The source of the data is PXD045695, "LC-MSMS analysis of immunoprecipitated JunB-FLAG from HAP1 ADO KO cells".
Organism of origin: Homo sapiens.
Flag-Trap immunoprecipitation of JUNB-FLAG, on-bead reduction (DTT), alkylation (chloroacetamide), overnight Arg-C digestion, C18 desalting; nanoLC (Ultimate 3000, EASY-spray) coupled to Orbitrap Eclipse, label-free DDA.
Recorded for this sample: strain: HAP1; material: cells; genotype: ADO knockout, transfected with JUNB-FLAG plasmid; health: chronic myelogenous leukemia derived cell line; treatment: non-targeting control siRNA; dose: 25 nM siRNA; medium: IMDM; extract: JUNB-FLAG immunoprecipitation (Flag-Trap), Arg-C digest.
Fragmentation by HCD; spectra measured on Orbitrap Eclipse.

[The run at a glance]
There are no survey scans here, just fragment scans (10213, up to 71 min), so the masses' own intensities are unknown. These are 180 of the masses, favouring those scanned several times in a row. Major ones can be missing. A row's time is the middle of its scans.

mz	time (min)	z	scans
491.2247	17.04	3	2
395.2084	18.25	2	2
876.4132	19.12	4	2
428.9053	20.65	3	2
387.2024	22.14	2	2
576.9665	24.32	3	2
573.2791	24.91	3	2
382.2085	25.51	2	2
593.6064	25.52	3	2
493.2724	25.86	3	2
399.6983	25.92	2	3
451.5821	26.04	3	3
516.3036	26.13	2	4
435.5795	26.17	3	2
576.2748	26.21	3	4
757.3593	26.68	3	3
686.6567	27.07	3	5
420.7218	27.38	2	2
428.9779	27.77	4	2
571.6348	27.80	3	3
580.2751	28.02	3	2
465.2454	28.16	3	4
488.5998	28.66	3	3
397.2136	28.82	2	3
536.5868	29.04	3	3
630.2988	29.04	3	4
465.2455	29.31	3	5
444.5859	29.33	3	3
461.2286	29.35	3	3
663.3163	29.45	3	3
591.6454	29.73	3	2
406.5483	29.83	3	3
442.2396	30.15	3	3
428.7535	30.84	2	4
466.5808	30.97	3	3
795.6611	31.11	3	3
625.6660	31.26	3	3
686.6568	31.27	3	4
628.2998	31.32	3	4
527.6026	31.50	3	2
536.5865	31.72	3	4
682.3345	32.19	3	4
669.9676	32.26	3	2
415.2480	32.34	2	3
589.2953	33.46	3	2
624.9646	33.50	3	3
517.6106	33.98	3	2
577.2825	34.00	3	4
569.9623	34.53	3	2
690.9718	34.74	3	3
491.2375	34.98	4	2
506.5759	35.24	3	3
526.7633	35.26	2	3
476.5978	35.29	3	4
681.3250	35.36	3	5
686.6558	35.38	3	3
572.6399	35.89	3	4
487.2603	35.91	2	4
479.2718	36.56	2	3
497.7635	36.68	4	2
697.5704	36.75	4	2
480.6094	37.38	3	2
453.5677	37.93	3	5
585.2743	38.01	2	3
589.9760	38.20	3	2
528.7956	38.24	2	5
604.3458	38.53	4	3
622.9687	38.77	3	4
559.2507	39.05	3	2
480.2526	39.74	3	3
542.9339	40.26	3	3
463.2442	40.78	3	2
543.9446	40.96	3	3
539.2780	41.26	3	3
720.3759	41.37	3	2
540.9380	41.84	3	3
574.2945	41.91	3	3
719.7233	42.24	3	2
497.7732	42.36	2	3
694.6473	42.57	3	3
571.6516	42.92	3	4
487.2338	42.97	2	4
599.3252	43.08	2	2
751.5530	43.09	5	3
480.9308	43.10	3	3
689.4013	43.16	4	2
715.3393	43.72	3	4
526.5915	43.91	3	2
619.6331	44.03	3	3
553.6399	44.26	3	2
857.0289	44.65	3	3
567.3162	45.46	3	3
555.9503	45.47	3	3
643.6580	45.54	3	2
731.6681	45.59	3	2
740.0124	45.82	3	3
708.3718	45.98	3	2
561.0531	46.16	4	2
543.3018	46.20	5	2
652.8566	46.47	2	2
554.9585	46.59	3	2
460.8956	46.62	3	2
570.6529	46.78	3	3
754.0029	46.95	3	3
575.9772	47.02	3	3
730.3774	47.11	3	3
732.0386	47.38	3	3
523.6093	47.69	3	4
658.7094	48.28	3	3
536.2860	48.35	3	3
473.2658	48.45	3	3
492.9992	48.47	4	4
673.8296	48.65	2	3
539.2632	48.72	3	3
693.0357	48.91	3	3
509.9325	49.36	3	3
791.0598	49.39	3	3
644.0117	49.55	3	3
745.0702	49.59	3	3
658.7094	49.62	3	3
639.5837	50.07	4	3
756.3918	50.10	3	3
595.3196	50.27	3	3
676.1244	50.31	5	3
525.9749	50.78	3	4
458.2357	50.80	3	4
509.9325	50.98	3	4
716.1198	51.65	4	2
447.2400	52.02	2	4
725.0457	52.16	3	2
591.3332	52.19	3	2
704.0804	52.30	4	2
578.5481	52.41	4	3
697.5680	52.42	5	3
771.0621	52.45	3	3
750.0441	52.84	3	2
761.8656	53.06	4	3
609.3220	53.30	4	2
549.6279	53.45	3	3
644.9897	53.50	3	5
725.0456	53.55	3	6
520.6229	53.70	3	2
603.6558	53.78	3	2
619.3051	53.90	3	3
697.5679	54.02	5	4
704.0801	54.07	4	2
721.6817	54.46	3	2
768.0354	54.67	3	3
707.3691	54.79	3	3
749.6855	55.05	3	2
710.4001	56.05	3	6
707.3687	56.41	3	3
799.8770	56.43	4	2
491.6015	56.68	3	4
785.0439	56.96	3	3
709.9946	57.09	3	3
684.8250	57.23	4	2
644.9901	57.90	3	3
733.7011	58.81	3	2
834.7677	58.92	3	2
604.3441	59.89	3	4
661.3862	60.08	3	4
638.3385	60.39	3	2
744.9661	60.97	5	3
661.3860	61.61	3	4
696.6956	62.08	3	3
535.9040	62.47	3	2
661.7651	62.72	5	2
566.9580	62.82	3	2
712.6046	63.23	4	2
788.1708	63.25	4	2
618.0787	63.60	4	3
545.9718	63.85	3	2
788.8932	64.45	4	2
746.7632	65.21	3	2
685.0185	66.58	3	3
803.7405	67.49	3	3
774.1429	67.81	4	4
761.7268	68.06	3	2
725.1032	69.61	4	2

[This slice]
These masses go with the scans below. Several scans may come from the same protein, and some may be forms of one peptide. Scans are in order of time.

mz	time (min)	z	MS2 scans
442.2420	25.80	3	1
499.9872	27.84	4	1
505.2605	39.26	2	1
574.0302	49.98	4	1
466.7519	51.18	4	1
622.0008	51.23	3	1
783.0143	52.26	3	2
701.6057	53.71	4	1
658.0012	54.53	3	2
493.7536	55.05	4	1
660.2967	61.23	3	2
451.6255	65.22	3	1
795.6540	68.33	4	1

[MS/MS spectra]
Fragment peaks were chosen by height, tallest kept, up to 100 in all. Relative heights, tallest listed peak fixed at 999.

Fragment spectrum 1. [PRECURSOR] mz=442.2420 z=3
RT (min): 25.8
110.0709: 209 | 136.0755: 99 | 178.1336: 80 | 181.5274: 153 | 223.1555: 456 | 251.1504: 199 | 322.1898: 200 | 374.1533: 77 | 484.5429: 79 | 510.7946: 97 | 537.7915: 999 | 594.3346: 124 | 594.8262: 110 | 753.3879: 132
Peptide matches:
* HLPAERVAEFR, probability 90%
Explained peaks: {"H immonium": 110.0709, "a2": 223.1555, "b2": 251.1504, "y2": 322.1898, "y9^2": 537.7915, "y10^2": 594.3346}

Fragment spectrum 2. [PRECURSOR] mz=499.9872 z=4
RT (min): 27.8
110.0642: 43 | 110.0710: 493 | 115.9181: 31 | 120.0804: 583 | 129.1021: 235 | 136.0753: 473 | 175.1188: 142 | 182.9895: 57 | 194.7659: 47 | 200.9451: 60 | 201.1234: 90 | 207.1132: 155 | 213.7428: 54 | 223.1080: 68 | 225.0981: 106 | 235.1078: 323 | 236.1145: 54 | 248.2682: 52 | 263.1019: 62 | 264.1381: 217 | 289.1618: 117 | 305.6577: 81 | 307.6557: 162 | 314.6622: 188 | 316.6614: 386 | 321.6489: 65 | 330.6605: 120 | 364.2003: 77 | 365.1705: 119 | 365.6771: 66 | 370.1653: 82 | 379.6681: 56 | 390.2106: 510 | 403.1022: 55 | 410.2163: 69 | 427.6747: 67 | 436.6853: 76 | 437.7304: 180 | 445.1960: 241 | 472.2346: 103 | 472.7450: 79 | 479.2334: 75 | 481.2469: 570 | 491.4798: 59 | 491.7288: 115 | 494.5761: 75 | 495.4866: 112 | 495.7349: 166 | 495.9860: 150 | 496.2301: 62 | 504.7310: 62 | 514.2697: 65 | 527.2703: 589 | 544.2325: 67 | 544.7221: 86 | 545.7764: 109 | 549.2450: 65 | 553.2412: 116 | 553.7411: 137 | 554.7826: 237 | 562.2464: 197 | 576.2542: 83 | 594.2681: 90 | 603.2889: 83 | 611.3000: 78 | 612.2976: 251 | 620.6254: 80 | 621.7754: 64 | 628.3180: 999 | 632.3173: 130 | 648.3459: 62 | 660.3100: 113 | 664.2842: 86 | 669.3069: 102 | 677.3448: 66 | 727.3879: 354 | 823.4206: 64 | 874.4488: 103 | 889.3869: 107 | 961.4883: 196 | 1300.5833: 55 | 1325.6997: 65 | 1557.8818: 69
Peptide matches:
* HSKGSYNDFSFVTHTNR, probability 99%
Explained peaks: {"H immonium": 110.0710, "F immonium": 120.0804, "Y immonium": 136.0753, "y1": 175.1188, "VT internal": 201.1234, "FS-28 internal": 207.1132, "b2": 225.0981, "FS internal": 235.1078, "DF internal": 263.1019, "y4^2": 264.1381, "y2": 289.1618, "y5-18^2": 305.6577, "y5^2": 314.6622, "b6-18^2": 321.6489, "b6^2": 330.6605, "y6^2": 364.2003, "y3": 390.2106, "b4": 410.2163, "b8-17^2": 436.6853, "y7^2": 437.7304, "b8^2": 445.1960, "y8-18^2": 472.2346, "b5-18": 479.2334, "y8^2": 481.2469, "precursor-18^4": 495.4866, "precursor-17^4": 495.7349, "precursor-17^4 M+1": 495.9860, "y4": 527.2703, "y9-18^2": 545.7764, "b10-18^2": 553.2412, "b10-17^2": 553.7411, "y9^2": 554.7826, "b10^2": 562.2464, "y10-18^2": 603.2889, "y5-17": 611.3000, "y10^2": 612.2976, "y16^3": 620.6254, "y5": 628.3180, "a6": 632.3173, "b6": 660.3100, "y11^2": 669.3069, "y6": 727.3879, "y7": 874.4488, "b8": 889.3869, "y8": 961.4883}

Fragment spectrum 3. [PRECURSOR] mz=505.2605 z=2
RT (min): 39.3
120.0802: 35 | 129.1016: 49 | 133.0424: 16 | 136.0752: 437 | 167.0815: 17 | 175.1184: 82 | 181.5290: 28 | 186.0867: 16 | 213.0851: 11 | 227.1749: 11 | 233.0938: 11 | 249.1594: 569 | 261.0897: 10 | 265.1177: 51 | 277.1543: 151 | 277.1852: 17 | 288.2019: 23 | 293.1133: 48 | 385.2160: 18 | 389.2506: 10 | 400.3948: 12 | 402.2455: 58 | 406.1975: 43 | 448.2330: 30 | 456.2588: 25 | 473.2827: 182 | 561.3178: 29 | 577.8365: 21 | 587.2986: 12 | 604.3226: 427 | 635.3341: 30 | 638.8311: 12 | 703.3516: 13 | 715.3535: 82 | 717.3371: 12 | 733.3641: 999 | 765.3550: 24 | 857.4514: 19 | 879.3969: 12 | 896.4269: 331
Peptide matches:
* LYEMANLR, probability 99%
Explained peaks: {"Y immonium": 136.0752, "y1": 175.1184, "AN internal": 186.0867, "EM-28 internal": 233.0938, "a2": 249.1594, "EM internal": 261.0897, "YE-28 internal": 265.1177, "b2": 277.1543, "y2": 288.2019, "YE internal": 293.1133, "y3-17": 385.2160, "y3": 402.2455, "b3": 406.1975, "y4-17": 456.2588, "y4": 473.2827, "y5-17": 587.2986, "y5": 604.3226, "y6-18": 715.3535, "y6": 733.3641, "y7-17": 879.3969, "y7": 896.4269}

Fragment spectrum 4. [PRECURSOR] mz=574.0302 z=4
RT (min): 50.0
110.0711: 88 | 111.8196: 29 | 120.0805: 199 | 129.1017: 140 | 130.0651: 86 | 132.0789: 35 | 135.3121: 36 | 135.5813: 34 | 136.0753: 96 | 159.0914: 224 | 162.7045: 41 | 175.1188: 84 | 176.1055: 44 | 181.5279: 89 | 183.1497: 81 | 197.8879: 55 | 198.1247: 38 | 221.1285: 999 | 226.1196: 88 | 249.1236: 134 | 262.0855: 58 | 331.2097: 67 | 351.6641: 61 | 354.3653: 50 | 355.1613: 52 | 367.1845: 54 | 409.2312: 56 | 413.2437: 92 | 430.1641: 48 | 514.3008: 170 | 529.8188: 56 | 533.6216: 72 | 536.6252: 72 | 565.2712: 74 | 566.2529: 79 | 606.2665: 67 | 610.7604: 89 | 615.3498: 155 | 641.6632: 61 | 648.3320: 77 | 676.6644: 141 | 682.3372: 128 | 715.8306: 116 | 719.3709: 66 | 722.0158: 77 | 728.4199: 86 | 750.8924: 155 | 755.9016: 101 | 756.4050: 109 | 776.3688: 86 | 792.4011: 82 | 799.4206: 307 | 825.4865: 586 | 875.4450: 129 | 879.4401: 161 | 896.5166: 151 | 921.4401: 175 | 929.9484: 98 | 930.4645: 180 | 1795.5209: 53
Peptide matches:
* TFWTC[Carbamidomethyl]PHC[Carbamidomethyl]GLHAPLTPLER, probability 99%
Explained peaks: {"H immonium": 110.0711, "F immonium": 120.0805, "W immonium": 159.0914, "y1": 175.1188, "a2": 221.1285, "b2": 249.1236, "TC[Carbamidomethyl] internal": 262.0855, "y7^2": 413.2437, "y4": 514.3008, "y5": 615.3498, "y17^3": 682.3372, "y6": 728.4199, "y13^2": 750.8924, "y14^2": 799.4206, "y7": 825.4865, "y15^2": 879.4401, "y8": 896.5166, "y16-17^2": 921.4401, "y16^2": 929.9484}

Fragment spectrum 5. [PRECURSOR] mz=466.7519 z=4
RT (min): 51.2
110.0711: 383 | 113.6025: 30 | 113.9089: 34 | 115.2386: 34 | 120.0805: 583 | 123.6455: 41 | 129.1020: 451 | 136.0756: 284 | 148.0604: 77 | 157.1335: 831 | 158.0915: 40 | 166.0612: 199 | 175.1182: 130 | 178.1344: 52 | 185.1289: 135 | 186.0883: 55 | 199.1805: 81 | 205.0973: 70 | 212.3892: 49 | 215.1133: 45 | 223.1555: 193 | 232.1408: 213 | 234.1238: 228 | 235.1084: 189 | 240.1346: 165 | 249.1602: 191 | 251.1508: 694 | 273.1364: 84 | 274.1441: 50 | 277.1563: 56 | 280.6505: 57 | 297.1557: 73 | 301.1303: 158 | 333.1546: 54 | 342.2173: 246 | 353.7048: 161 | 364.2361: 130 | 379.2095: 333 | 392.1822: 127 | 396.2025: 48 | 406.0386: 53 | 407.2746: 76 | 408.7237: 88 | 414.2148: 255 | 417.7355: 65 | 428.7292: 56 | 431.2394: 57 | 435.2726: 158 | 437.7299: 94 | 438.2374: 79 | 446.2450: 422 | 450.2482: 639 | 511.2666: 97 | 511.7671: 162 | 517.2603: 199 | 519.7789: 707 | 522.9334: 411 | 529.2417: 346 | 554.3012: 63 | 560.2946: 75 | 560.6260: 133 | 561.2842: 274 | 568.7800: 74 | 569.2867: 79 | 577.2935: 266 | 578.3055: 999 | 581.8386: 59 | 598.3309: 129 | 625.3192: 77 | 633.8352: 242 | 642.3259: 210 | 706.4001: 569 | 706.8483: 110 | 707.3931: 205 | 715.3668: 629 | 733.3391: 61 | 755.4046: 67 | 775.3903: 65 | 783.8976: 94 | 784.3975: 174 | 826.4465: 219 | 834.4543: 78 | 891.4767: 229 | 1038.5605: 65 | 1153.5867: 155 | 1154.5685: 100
Peptide matches:
* ALLHYLDFGQKQAFGR, probability 99%
Explained peaks: {"H immonium": 110.0711, "F immonium": 120.0805, "Y immonium": 136.0756, "a2": 157.1335, "y1-17": 158.0915, "y1": 175.1182, "b2": 185.1289, "GQ internal": 186.0883, "FG internal": 205.0973, "y2-17": 215.1133, "LH-28 internal": 223.1555, "y2": 232.1408, "YL-28 internal": 249.1602, "LH internal": 251.1508, "HY-28 internal": 273.1364, "YL internal": 277.1563, "HY internal": 301.1303, "FGQ internal": 333.1546, "y6^2": 353.7048, "LLH internal": 364.2361, "y3": 379.2095, "YLD internal": 392.1822, "a4": 407.2746, "LHY internal": 414.2148, "y7^2": 417.7355, "b4": 435.2726, "y8-17^2": 437.7299, "y8^2": 446.2450, "y4": 450.2482, "y9-17^2": 511.2666, "y9^2": 519.7789, "y13^3": 522.9334, "HYLD internal": 529.2417, "y14^3": 560.6260, "y5-17": 561.2842, "y10-17^2": 568.7800, "y10-17^2 M+1": 569.2867, "y10^2": 577.2935, "y5": 578.3055, "b5": 598.3309, "y11-17^2": 625.3192, "y11^2": 633.8352, "y6": 706.4001, "y12-17^2": 706.8483, "y12^2": 715.3668, "y13-17^2": 775.3903, "y13^2": 783.8976, "y13^2 M+1": 784.3975, "b7": 826.4465, "y7": 834.4543, "y8": 891.4767, "y9": 1038.5605, "y10": 1153.5867}

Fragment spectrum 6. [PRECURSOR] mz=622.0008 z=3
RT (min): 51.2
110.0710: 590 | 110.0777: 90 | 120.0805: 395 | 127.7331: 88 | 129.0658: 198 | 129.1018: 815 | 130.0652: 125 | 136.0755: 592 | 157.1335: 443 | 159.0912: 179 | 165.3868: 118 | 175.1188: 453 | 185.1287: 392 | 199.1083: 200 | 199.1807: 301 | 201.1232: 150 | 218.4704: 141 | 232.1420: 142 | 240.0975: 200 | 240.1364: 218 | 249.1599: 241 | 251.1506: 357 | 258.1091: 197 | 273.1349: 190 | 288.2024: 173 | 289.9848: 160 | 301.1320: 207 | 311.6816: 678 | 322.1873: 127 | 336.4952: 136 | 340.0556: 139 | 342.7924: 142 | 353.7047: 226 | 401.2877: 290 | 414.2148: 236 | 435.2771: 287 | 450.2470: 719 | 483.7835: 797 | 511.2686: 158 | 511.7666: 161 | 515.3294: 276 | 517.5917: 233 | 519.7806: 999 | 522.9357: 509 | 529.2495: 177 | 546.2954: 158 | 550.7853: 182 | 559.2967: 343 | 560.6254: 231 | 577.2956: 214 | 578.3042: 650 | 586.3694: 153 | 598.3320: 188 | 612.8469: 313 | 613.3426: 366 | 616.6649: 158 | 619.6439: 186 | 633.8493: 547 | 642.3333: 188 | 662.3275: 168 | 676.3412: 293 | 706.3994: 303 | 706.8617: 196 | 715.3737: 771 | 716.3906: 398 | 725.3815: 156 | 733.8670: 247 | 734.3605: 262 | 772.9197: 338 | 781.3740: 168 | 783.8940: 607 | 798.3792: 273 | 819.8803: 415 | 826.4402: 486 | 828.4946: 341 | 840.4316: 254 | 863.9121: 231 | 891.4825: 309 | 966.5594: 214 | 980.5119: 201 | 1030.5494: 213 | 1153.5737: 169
The same neutral mass as scan 5, at another charge and at about the same time. Recurring here: that scan's y8, y9^2, y10, y10^2, y12^2, y13^2, y13^3 and y14^3.
Peptide matches:
* ALLHYLDFGQKQAFGR, probability 99%
Explained peaks: {"H immonium": 110.0710, "F immonium": 120.0805, "Y immonium": 136.0755, "a2": 157.1335, "y1": 175.1188, "b2": 185.1287, "y2": 232.1420, "y6^2": 353.7047, "LHY internal": 414.2148, "b4": 435.2771, "y4": 450.2470, "y9-17^2": 511.2686, "y9-17^2 M+1": 511.7666, "y9^2": 519.7806, "y13^3": 522.9357, "y14^3": 560.6254, "y10^2": 577.2956, "y5": 578.3042, "b5": 598.3320, "y6": 706.3994, "y12-17^2": 706.8617, "y12^2": 715.3737, "y13^2": 783.8940, "b7": 826.4402, "y14^2": 840.4316, "y8": 891.4825, "b9": 1030.5494, "y10": 1153.5737}

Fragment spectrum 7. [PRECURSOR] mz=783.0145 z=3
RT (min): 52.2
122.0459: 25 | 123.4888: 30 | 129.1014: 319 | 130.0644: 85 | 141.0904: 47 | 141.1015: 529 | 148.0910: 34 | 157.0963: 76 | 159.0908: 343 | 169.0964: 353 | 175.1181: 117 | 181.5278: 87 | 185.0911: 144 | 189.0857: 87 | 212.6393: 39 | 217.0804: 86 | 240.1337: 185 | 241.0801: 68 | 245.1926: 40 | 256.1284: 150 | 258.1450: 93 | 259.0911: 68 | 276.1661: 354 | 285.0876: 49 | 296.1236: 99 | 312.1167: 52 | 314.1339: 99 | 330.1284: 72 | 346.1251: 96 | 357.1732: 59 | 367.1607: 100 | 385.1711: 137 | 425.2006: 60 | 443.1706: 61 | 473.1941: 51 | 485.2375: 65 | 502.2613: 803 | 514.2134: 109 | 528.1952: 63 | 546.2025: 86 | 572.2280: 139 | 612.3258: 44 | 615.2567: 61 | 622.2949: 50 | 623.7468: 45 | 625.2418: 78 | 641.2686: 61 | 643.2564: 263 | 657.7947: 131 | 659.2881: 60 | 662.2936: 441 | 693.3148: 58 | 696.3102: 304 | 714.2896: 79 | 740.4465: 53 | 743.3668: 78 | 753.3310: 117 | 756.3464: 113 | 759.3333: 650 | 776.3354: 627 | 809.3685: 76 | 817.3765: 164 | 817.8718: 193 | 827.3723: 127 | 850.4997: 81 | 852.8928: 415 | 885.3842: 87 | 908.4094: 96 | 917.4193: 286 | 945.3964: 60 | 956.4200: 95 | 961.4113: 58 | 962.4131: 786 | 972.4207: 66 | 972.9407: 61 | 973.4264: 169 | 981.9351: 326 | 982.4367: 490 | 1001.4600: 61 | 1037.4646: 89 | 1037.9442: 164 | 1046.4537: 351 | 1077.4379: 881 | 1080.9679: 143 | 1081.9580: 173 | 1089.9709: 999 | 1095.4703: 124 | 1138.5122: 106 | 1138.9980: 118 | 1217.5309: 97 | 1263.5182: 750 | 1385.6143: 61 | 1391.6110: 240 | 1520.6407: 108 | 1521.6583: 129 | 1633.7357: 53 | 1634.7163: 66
Peptide matches:
* APSEEEALEKWDWNC[Carbamidomethyl]PETR, probability 99%
Explained peaks: {"a2": 141.1015, "PS-28 internal": 157.0963, "W immonium": 159.0908, "b2": 169.0964, "y1": 175.1181, "PS internal": 185.0911, "SE-28 internal": 189.0857, "SE internal": 217.0804, "EK-18 internal": 240.1337, "EE-18 internal": 241.0801, "b3": 256.1284, "EK internal": 258.1450, "EE internal": 259.0911, "y2": 276.1661, "PSE-18 internal": 296.1236, "EEA-18 internal": 312.1167, "PSE internal": 314.1339, "EEA internal": 330.1284, "SEE internal": 346.1251, "a4": 357.1732, "b4-18": 367.1607, "b4": 385.1711, "y7-17^2": 473.1941, "y4-17": 485.2375, "y4": 502.2613, "b5": 514.2134, "a6": 615.2567, "y9-17^2": 623.7468, "b6-18": 625.2418, "b6": 643.2564, "y5": 662.2936, "b12^2": 693.3148, "y10^2": 696.3102, "b7": 714.2896, "y18^3": 759.3333, "y6": 776.3354, "b8-18": 809.3685, "y12^2": 817.3765, "y12^2 M+1": 817.8718, "b8": 827.3723, "y13^2": 852.8928, "y14-18^2": 908.4094, "y14^2": 917.4193, "y7-17": 945.3964, "b9": 956.4200, "y7": 962.4131, "y15-17^2": 973.4264, "y15^2": 981.9351, "y15^2 M+1": 982.4367, "y16-17^2": 1037.9442, "y16^2": 1046.4537, "y8": 1077.4379, "y17-18^2": 1080.9679, "y17^2": 1089.9709, "y9": 1263.5182, "b12": 1385.6143, "y10": 1391.6110, "y11": 1520.6407, "y12": 1633.7357}

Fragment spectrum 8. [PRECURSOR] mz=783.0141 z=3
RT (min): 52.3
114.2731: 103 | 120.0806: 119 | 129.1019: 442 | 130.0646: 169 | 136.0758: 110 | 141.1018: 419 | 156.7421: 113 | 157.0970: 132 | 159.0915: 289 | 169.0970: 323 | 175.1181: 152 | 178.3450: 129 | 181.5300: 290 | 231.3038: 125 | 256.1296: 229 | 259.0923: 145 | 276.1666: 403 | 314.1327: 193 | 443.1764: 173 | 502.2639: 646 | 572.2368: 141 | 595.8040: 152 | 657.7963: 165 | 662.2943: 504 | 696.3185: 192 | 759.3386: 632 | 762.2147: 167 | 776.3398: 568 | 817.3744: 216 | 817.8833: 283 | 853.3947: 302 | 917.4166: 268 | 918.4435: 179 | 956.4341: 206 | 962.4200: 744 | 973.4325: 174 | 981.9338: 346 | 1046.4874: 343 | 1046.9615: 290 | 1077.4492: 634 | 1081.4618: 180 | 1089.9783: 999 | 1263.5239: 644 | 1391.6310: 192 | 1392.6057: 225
Same precursor as scan 7 and at about the same time. Recurring here: that scan's y9, y10, y10^2, y12^2, y14^2, y15^2, y17^2 and y18^3.
Peptide matches:
* APSEEEALEKWDWNC[Carbamidomethyl]PETR, probability 99%
Explained peaks: {"a2": 141.1018, "W immonium": 159.0915, "b2": 169.0970, "y1": 175.1181, "b3": 256.1296, "EE internal": 259.0923, "y2": 276.1666, "PSE internal": 314.1327, "PSEE internal": 443.1764, "y4": 502.2639, "y5": 662.2943, "y10^2": 696.3185, "y18^3": 759.3386, "y6": 776.3398, "y12^2": 817.3744, "y12^2 M+1": 817.8833, "y14^2": 917.4166, "b9": 956.4341, "y7": 962.4200, "y15-17^2": 973.4325, "y15^2": 981.9338, "y8": 1077.4492, "y17-17^2": 1081.4618, "y17^2": 1089.9783, "y9": 1263.5239, "y10": 1391.6310}

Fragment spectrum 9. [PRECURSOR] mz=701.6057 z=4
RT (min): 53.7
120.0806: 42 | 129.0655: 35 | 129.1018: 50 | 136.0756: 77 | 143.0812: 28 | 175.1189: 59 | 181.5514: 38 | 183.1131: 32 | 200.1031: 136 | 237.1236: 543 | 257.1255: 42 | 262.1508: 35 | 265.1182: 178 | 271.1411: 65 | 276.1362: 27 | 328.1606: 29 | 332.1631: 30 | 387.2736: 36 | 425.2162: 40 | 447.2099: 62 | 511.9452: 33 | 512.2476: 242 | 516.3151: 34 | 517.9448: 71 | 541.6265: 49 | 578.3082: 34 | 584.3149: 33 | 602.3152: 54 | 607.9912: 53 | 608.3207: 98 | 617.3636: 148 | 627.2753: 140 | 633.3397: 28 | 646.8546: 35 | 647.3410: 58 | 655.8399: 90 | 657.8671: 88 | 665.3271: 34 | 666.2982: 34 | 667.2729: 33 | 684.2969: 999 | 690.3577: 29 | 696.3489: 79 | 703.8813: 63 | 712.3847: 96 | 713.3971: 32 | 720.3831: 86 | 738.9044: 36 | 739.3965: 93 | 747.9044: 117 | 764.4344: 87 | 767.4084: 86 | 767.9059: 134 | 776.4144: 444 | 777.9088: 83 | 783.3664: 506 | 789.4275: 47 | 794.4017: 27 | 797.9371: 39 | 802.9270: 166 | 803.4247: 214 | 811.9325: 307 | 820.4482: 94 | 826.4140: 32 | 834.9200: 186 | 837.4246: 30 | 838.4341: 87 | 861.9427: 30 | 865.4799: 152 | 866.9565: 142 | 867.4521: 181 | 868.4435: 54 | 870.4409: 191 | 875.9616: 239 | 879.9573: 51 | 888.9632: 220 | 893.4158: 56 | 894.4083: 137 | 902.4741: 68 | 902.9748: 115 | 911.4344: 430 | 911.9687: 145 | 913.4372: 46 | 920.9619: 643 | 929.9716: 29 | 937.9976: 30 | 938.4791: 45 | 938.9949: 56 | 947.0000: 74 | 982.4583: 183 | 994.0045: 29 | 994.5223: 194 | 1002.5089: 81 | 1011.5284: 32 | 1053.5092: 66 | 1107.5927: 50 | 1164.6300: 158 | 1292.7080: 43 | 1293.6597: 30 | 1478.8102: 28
Peptide matches:
* QFKELLEDHGLLAGAQAAQVGDSYSR, probability 99%
Explained peaks: {"F immonium": 120.0806, "AG internal": 129.0655, "Y immonium": 136.0756, "AA internal": 143.0812, "y1": 175.1189, "AQ internal": 200.1031, "GAQ internal": 257.1255, "y2": 262.1508, "AQA internal": 271.1411, "b2": 276.1362, "AGAQ internal": 328.1606, "y3": 425.2162, "y8-18^2": 447.2099, "y4": 512.2476, "b14^3": 517.9448, "b15^3": 541.6265, "b16^3": 584.3149, "b17^3": 607.9912, "b17^3 M+1": 608.3207, "y5": 627.2753, "b11^2": 655.8399, "y6-17": 667.2729, "y6": 684.2969, "b12^2": 712.3847, "b13-18^2": 738.9044, "b13-17^2": 739.3965, "b13^2": 747.9044, "b14-18^2": 767.4084, "b14-17^2": 767.9059, "b14^2": 776.4144, "y7": 783.3664, "b15-18^2": 802.9270, "b15-17^2": 803.4247, "b15^2": 811.9325, "b16-18^2": 866.9565, "b16-17^2": 867.4521, "b16^2": 875.9616, "y8-18": 893.4158, "b17-18^2": 902.4741, "b17-17^2": 902.9748, "b18-18^2": 937.9976, "b18-17^2": 938.4791, "b18^2": 947.0000, "y9": 982.4583, "b19-17^2": 1002.5089, "y10": 1053.5092, "b11-17": 1293.6597}

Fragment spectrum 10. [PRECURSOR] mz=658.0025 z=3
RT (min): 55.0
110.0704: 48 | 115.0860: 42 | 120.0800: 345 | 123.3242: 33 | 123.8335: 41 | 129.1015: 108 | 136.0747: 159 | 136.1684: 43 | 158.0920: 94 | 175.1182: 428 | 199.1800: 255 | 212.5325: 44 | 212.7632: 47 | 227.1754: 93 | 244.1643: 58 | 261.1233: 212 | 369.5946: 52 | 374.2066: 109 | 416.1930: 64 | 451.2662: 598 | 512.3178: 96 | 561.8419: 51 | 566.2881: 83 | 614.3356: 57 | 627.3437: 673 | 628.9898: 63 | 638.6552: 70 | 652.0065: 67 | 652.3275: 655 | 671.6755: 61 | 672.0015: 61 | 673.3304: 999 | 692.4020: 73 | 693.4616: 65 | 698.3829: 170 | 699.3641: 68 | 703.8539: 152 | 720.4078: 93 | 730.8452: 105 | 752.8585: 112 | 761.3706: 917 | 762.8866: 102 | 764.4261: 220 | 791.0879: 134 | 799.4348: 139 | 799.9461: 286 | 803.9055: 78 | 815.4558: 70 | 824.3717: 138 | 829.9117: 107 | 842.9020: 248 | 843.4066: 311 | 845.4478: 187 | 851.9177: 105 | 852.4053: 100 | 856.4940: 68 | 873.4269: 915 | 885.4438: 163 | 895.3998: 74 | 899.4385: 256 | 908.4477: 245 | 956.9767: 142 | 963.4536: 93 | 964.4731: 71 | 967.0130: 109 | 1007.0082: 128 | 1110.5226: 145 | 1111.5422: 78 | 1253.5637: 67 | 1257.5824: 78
Peptide matches:
* RLLEDAFFREEDYIR, probability 99%
Explained peaks: {"F immonium": 120.0800, "Y immonium": 136.0747, "y1-17": 158.0920, "y1": 175.1182, "LL-28 internal": 199.1800, "LL internal": 227.1754, "y3": 451.2662, "b4": 512.3178, "y4": 566.2881, "b5": 627.3437, "precursor-18^3": 652.0065, "precursor-17^3": 652.3275, "y10^2": 673.3304, "b6": 698.3829, "b11^2": 703.8539, "y11^2": 730.8452, "b12-17^2": 752.8585, "b12^2": 761.3706, "y6": 824.3717, "b13^2": 842.9020, "b13^2 M+1": 843.4066, "b7": 845.4478, "y13^2": 851.9177, "b14^2": 899.4385, "y14^2": 908.4477, "y7-17": 963.4536, "y8-17": 1110.5226, "y9-17": 1257.5824}

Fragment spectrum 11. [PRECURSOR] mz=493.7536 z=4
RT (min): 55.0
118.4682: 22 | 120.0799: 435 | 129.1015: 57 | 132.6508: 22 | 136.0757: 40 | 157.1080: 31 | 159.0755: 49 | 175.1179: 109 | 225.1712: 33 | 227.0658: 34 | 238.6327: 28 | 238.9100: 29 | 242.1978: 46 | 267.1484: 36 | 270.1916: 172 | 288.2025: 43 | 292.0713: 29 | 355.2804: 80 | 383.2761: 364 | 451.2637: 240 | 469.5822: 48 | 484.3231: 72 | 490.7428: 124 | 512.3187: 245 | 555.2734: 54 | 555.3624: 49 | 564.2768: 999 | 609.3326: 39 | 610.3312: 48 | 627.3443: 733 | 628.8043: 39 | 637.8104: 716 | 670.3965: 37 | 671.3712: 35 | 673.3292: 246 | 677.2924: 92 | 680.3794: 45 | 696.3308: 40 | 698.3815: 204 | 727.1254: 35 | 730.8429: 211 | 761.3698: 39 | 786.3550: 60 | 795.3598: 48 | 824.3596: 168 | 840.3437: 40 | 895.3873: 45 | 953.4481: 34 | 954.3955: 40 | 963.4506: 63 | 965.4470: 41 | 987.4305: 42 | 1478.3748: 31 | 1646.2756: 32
The same neutral mass as scan 10, at another charge and at about the same time. Shared peaks include that scan's b4, b5, b6, b12^2, y1, y3, y10^2 and y11^2.
Peptide matches:
* RLLEDAFFREEDYIR, probability 99%
Explained peaks: {"F immonium": 120.0799, "Y immonium": 136.0757, "y1-18": 157.1080, "y1": 175.1179, "a2": 242.1978, "b2": 270.1916, "y2": 288.2025, "a3": 355.2804, "b3": 383.2761, "y3": 451.2637, "a4": 484.3231, "y7^2": 490.7428, "b4": 512.3187, "y8-18^2": 555.2734, "y8^2": 564.2768, "b5-18": 609.3326, "b5": 627.3443, "y9-18^2": 628.8043, "y9^2": 637.8104, "y10^2": 673.3292, "b6": 698.3815, "y11^2": 730.8429, "b12^2": 761.3698, "y12-18^2": 786.3550, "y12^2": 795.3598, "y7-17": 963.4506}

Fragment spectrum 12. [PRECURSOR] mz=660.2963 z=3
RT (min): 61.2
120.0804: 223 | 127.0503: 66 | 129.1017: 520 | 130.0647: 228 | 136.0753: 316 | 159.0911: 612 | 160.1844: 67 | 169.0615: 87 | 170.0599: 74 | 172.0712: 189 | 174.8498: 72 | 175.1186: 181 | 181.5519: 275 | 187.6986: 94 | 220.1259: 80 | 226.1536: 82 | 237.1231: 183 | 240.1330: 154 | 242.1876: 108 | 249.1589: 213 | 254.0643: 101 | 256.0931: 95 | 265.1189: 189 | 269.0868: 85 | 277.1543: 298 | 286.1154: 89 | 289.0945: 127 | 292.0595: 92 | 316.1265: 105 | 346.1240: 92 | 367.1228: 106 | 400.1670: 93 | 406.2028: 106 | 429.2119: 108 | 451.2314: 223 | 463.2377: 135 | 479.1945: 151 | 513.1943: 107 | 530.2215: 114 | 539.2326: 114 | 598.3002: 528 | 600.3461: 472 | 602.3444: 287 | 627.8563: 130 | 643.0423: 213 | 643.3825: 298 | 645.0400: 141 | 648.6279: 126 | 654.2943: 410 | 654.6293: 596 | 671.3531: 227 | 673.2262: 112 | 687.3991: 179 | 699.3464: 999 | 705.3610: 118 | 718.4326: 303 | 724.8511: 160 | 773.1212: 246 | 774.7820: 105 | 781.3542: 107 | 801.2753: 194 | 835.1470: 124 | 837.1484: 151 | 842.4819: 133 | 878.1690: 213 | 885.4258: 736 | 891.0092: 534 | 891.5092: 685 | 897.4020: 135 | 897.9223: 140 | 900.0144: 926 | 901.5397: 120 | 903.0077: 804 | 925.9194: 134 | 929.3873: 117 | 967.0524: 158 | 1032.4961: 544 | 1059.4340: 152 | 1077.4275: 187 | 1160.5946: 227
Peptide matches:
* QGSEEC[Carbamidomethyl]QKFWTFFER, probability 99%
Explained peaks: {"F immonium": 120.0804, "W immonium": 159.0911, "b2-17": 169.0615, "y1": 175.1186, "b3-17": 256.0931, "SEE internal": 346.1240, "y3": 451.2314, "b5-18": 513.1943, "y4": 598.3002, "precursor-18^3": 654.2943, "precursor-17^3": 654.6293, "b6-18": 673.2262, "y5": 699.3464, "y10^2": 724.8511, "b7-18": 801.2753, "y6": 885.4258, "y13^2": 897.4020, "y14^2": 925.9194, "b8-18": 929.3873, "y7": 1032.4961, "b9-17": 1077.4275, "y8": 1160.5946}

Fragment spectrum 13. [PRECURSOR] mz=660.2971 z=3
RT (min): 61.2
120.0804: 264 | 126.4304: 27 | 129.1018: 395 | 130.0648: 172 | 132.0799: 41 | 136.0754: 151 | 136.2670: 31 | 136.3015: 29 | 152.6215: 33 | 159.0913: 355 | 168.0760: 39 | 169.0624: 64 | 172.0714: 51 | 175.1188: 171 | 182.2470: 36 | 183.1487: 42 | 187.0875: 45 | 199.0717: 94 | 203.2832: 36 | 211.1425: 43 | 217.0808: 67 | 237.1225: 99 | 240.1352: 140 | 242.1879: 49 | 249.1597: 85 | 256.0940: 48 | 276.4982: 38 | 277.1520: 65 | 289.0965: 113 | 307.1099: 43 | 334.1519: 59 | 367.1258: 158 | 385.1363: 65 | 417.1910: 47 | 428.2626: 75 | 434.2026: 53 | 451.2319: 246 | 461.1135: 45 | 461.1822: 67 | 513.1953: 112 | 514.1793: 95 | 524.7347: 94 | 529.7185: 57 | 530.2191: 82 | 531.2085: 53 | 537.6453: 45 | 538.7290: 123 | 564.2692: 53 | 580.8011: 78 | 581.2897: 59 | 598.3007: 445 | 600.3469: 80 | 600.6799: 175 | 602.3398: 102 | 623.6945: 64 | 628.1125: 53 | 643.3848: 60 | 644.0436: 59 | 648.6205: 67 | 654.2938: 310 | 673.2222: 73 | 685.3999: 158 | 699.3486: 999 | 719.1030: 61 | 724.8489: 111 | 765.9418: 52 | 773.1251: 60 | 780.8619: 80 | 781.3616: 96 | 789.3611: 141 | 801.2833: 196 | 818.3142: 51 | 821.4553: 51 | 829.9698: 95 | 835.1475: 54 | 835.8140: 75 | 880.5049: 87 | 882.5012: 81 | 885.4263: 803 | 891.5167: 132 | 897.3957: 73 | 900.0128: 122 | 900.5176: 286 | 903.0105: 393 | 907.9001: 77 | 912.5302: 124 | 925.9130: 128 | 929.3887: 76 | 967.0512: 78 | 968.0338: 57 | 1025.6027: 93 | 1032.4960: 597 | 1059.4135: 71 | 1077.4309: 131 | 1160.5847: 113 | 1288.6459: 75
Same precursor as scan 12 and at about the same time. The peaks in common include scan 12's y4, y5, y6, y7, y8, y10^2, y13^2 and y14^2.
Peptide matches:
* QGSEEC[Carbamidomethyl]QKFWTFFER, probability 99%
Explained peaks: {"F immonium": 120.0804, "W immonium": 159.0913, "b2-18": 168.0760, "b2-17": 169.0624, "y1": 175.1188, "SE-18 internal": 199.0717, "SE internal": 217.0808, "b3-17": 256.0940, "C[Carbamidomethyl]Q internal": 289.0965, "b4-17": 385.1363, "C[Carbamidomethyl]QK internal": 417.1910, "y3-17": 434.2026, "y3": 451.2319, "b5-18": 513.1953, "b5-17": 514.1793, "b5": 531.2085, "b9-18^2": 538.7290, "y8^2": 580.8011, "y4": 598.3007, "precursor-18^3": 654.2938, "b6-18": 673.2222, "y5": 699.3486, "y10^2": 724.8489, "y11-17^2": 780.8619, "y11-17^2 M+1": 781.3616, "y11^2": 789.3611, "b7-18": 801.2833, "y6": 885.4263, "y13^2": 897.3957, "y14^2": 925.9130, "b8-18": 929.3887, "y7": 1032.4960, "b9-17": 1077.4309, "y8": 1160.5847, "y9": 1288.6459}

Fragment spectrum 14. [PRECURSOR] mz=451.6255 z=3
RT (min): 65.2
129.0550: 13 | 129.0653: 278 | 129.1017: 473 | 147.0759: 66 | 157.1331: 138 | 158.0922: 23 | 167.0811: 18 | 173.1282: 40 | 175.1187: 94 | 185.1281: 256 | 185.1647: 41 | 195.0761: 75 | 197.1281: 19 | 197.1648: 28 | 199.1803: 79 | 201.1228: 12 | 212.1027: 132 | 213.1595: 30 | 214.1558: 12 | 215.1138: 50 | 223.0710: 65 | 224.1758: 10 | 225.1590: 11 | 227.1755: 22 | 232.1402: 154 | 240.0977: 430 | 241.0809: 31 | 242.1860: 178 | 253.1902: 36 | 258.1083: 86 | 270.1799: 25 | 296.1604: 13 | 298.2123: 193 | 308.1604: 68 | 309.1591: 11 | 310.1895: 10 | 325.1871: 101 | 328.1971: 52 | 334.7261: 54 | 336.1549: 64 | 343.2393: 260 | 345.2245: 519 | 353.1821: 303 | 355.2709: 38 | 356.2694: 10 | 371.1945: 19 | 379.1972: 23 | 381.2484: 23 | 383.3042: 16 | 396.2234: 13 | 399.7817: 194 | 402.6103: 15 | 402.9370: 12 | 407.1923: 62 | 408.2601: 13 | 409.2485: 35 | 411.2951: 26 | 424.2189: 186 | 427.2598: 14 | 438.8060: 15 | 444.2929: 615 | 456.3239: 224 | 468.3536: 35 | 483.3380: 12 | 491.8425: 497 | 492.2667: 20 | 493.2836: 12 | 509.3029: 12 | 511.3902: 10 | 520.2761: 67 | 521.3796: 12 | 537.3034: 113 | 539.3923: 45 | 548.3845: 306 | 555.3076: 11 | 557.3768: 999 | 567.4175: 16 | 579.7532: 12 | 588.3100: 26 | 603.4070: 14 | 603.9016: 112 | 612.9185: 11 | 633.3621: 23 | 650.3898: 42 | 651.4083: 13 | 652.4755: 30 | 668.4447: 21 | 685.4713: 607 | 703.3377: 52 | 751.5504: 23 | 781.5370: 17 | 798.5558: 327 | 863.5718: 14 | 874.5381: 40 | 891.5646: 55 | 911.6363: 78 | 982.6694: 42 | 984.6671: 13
Peptide matches:
* EQLALLKLVLGR, probability 99%
Explained peaks: {"LA-28 internal": 157.1331, "y1-17": 158.0922, "y1": 175.1187, "LA internal": 185.1281, "LV-28 internal": 185.1647, "LL-28 internal": 199.1803, "LV internal": 213.1595, "y2-17": 215.1138, "LL internal": 227.1755, "y2": 232.1402, "b2-18": 240.0977, "b2-17": 241.0809, "LK internal": 242.1860, "b2": 258.1083, "VLG internal": 270.1799, "LAL internal": 298.2123, "y3-17": 328.1971, "y6-17^2": 334.7261, "y6^2": 343.2393, "y3": 345.2245, "b3-18": 353.1821, "LLK internal": 355.2709, "b3": 371.1945, "y7^2": 399.7817, "LALL internal": 411.2951, "b4-18": 424.2189, "y4": 444.2929, "y8^2": 456.3239, "LLKL internal": 468.3536, "y9^2": 491.8425, "b5-18": 537.3034, "y10^2": 548.3845, "b5": 555.3076, "y5": 557.3768, "y11-17^2": 603.9016, "b6-18": 650.3898, "y6-17": 668.4447, "y6": 685.4713, "y7-17": 781.5370, "y7": 798.5558, "b8-18": 891.5646, "y8": 911.6363, "y9": 982.6694}

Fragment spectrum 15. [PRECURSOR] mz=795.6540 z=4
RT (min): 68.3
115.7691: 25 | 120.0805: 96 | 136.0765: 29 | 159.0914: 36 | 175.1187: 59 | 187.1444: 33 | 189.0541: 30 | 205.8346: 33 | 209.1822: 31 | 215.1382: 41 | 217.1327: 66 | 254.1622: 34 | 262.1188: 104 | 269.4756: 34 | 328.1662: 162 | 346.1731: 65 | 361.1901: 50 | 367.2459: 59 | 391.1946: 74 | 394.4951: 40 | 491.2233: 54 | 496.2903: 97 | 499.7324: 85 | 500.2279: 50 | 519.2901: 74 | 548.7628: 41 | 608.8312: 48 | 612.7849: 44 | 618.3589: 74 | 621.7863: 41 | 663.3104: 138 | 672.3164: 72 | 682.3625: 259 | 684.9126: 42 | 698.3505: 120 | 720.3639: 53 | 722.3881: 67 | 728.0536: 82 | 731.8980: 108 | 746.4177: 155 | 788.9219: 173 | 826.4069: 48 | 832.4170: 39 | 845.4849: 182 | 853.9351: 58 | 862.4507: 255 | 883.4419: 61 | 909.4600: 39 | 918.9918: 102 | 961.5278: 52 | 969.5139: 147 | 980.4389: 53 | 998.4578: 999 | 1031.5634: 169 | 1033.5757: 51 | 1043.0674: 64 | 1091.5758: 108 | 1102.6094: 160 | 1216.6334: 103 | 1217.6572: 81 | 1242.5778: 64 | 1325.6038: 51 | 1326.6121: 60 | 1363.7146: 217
Peptide matches:
* RPLESDQGDPFTLFNVFNAWVQVKSER, probability 99%
Explained peaks: {"F immonium": 120.0805, "W immonium": 159.0914, "y1": 175.1187, "TL-28 internal": 187.1444, "TL internal": 215.1382, "b2": 254.1622, "FN internal": 262.1188, "FNV internal": 361.1901, "b3": 367.2459, "y3": 391.1946, "b9-17^2": 491.2233, "b4": 496.2903, "b9^2": 499.7324, "y4": 519.2901, "y10^2": 608.8312, "b11-18^2": 612.7849, "y5": 618.3589, "b11^2": 621.7863, "b12-18^2": 663.3104, "b12^2": 672.3164, "y11^2": 682.3625, "b6": 698.3505, "y18^3": 728.0536, "y12^2": 731.8980, "y6": 746.4177, "y13^2": 788.9219, "b7": 826.4069, "y7": 845.4849, "y14-17^2": 853.9351, "y14^2": 862.4507, "y15^2": 918.9918, "y16^2": 969.5139, "b9-18": 980.4389, "b9": 998.4578, "y8": 1031.5634, "y18^2": 1091.5758, "y9": 1102.6094, "y10": 1216.6334, "b11": 1242.5778, "b12-18": 1325.6038, "b12-17": 1326.6121, "y11": 1363.7146}

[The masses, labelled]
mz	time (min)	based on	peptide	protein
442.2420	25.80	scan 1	HLPAERVAEFR	DHX34
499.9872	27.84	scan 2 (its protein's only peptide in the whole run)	HSKGSYNDFSFVTHTNR	PISD (rests on one peptide)
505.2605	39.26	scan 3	LYEMANLR	DHX34
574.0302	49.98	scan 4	TFWTC[Carbamidomethyl]PHC[Carbamidomethyl]GLHAPLTPLER	DHX34
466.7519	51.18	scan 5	ALLHYLDFGQKQAFGR	DHX34
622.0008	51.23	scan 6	ALLHYLDFGQKQAFGR	DHX34
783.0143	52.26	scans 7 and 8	APSEEEALEKWDWNC[Carbamidomethyl]PETR	DHX34
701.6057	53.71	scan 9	QFKELLEDHGLLAGAQAAQVGDSYSR	DHX34
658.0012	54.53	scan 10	RLLEDAFFREEDYIR	DHX34
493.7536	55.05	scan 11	RLLEDAFFREEDYIR	DHX34
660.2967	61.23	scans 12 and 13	QGSEEC[Carbamidomethyl]QKFWTFFER	DHX34
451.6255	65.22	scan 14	EQLALLKLVLGR	DHX34
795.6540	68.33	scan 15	RPLESDQGDPFTLFNVFNAWVQVKSER	DHX34

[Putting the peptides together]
- Scans 1, 3, 4, 5, 6, 7, 8, 9, 10, 11, 12, 13, 14 and 15: 10 peptides of Probable ATP-dependent RNA helicase DHX34 (DHX34, Q14147). These scans cover residues 18-66, 124-134, 136-151, 633-659, 677-684, 686-711, 795-806 and 1065-1083 of its 1143 residues.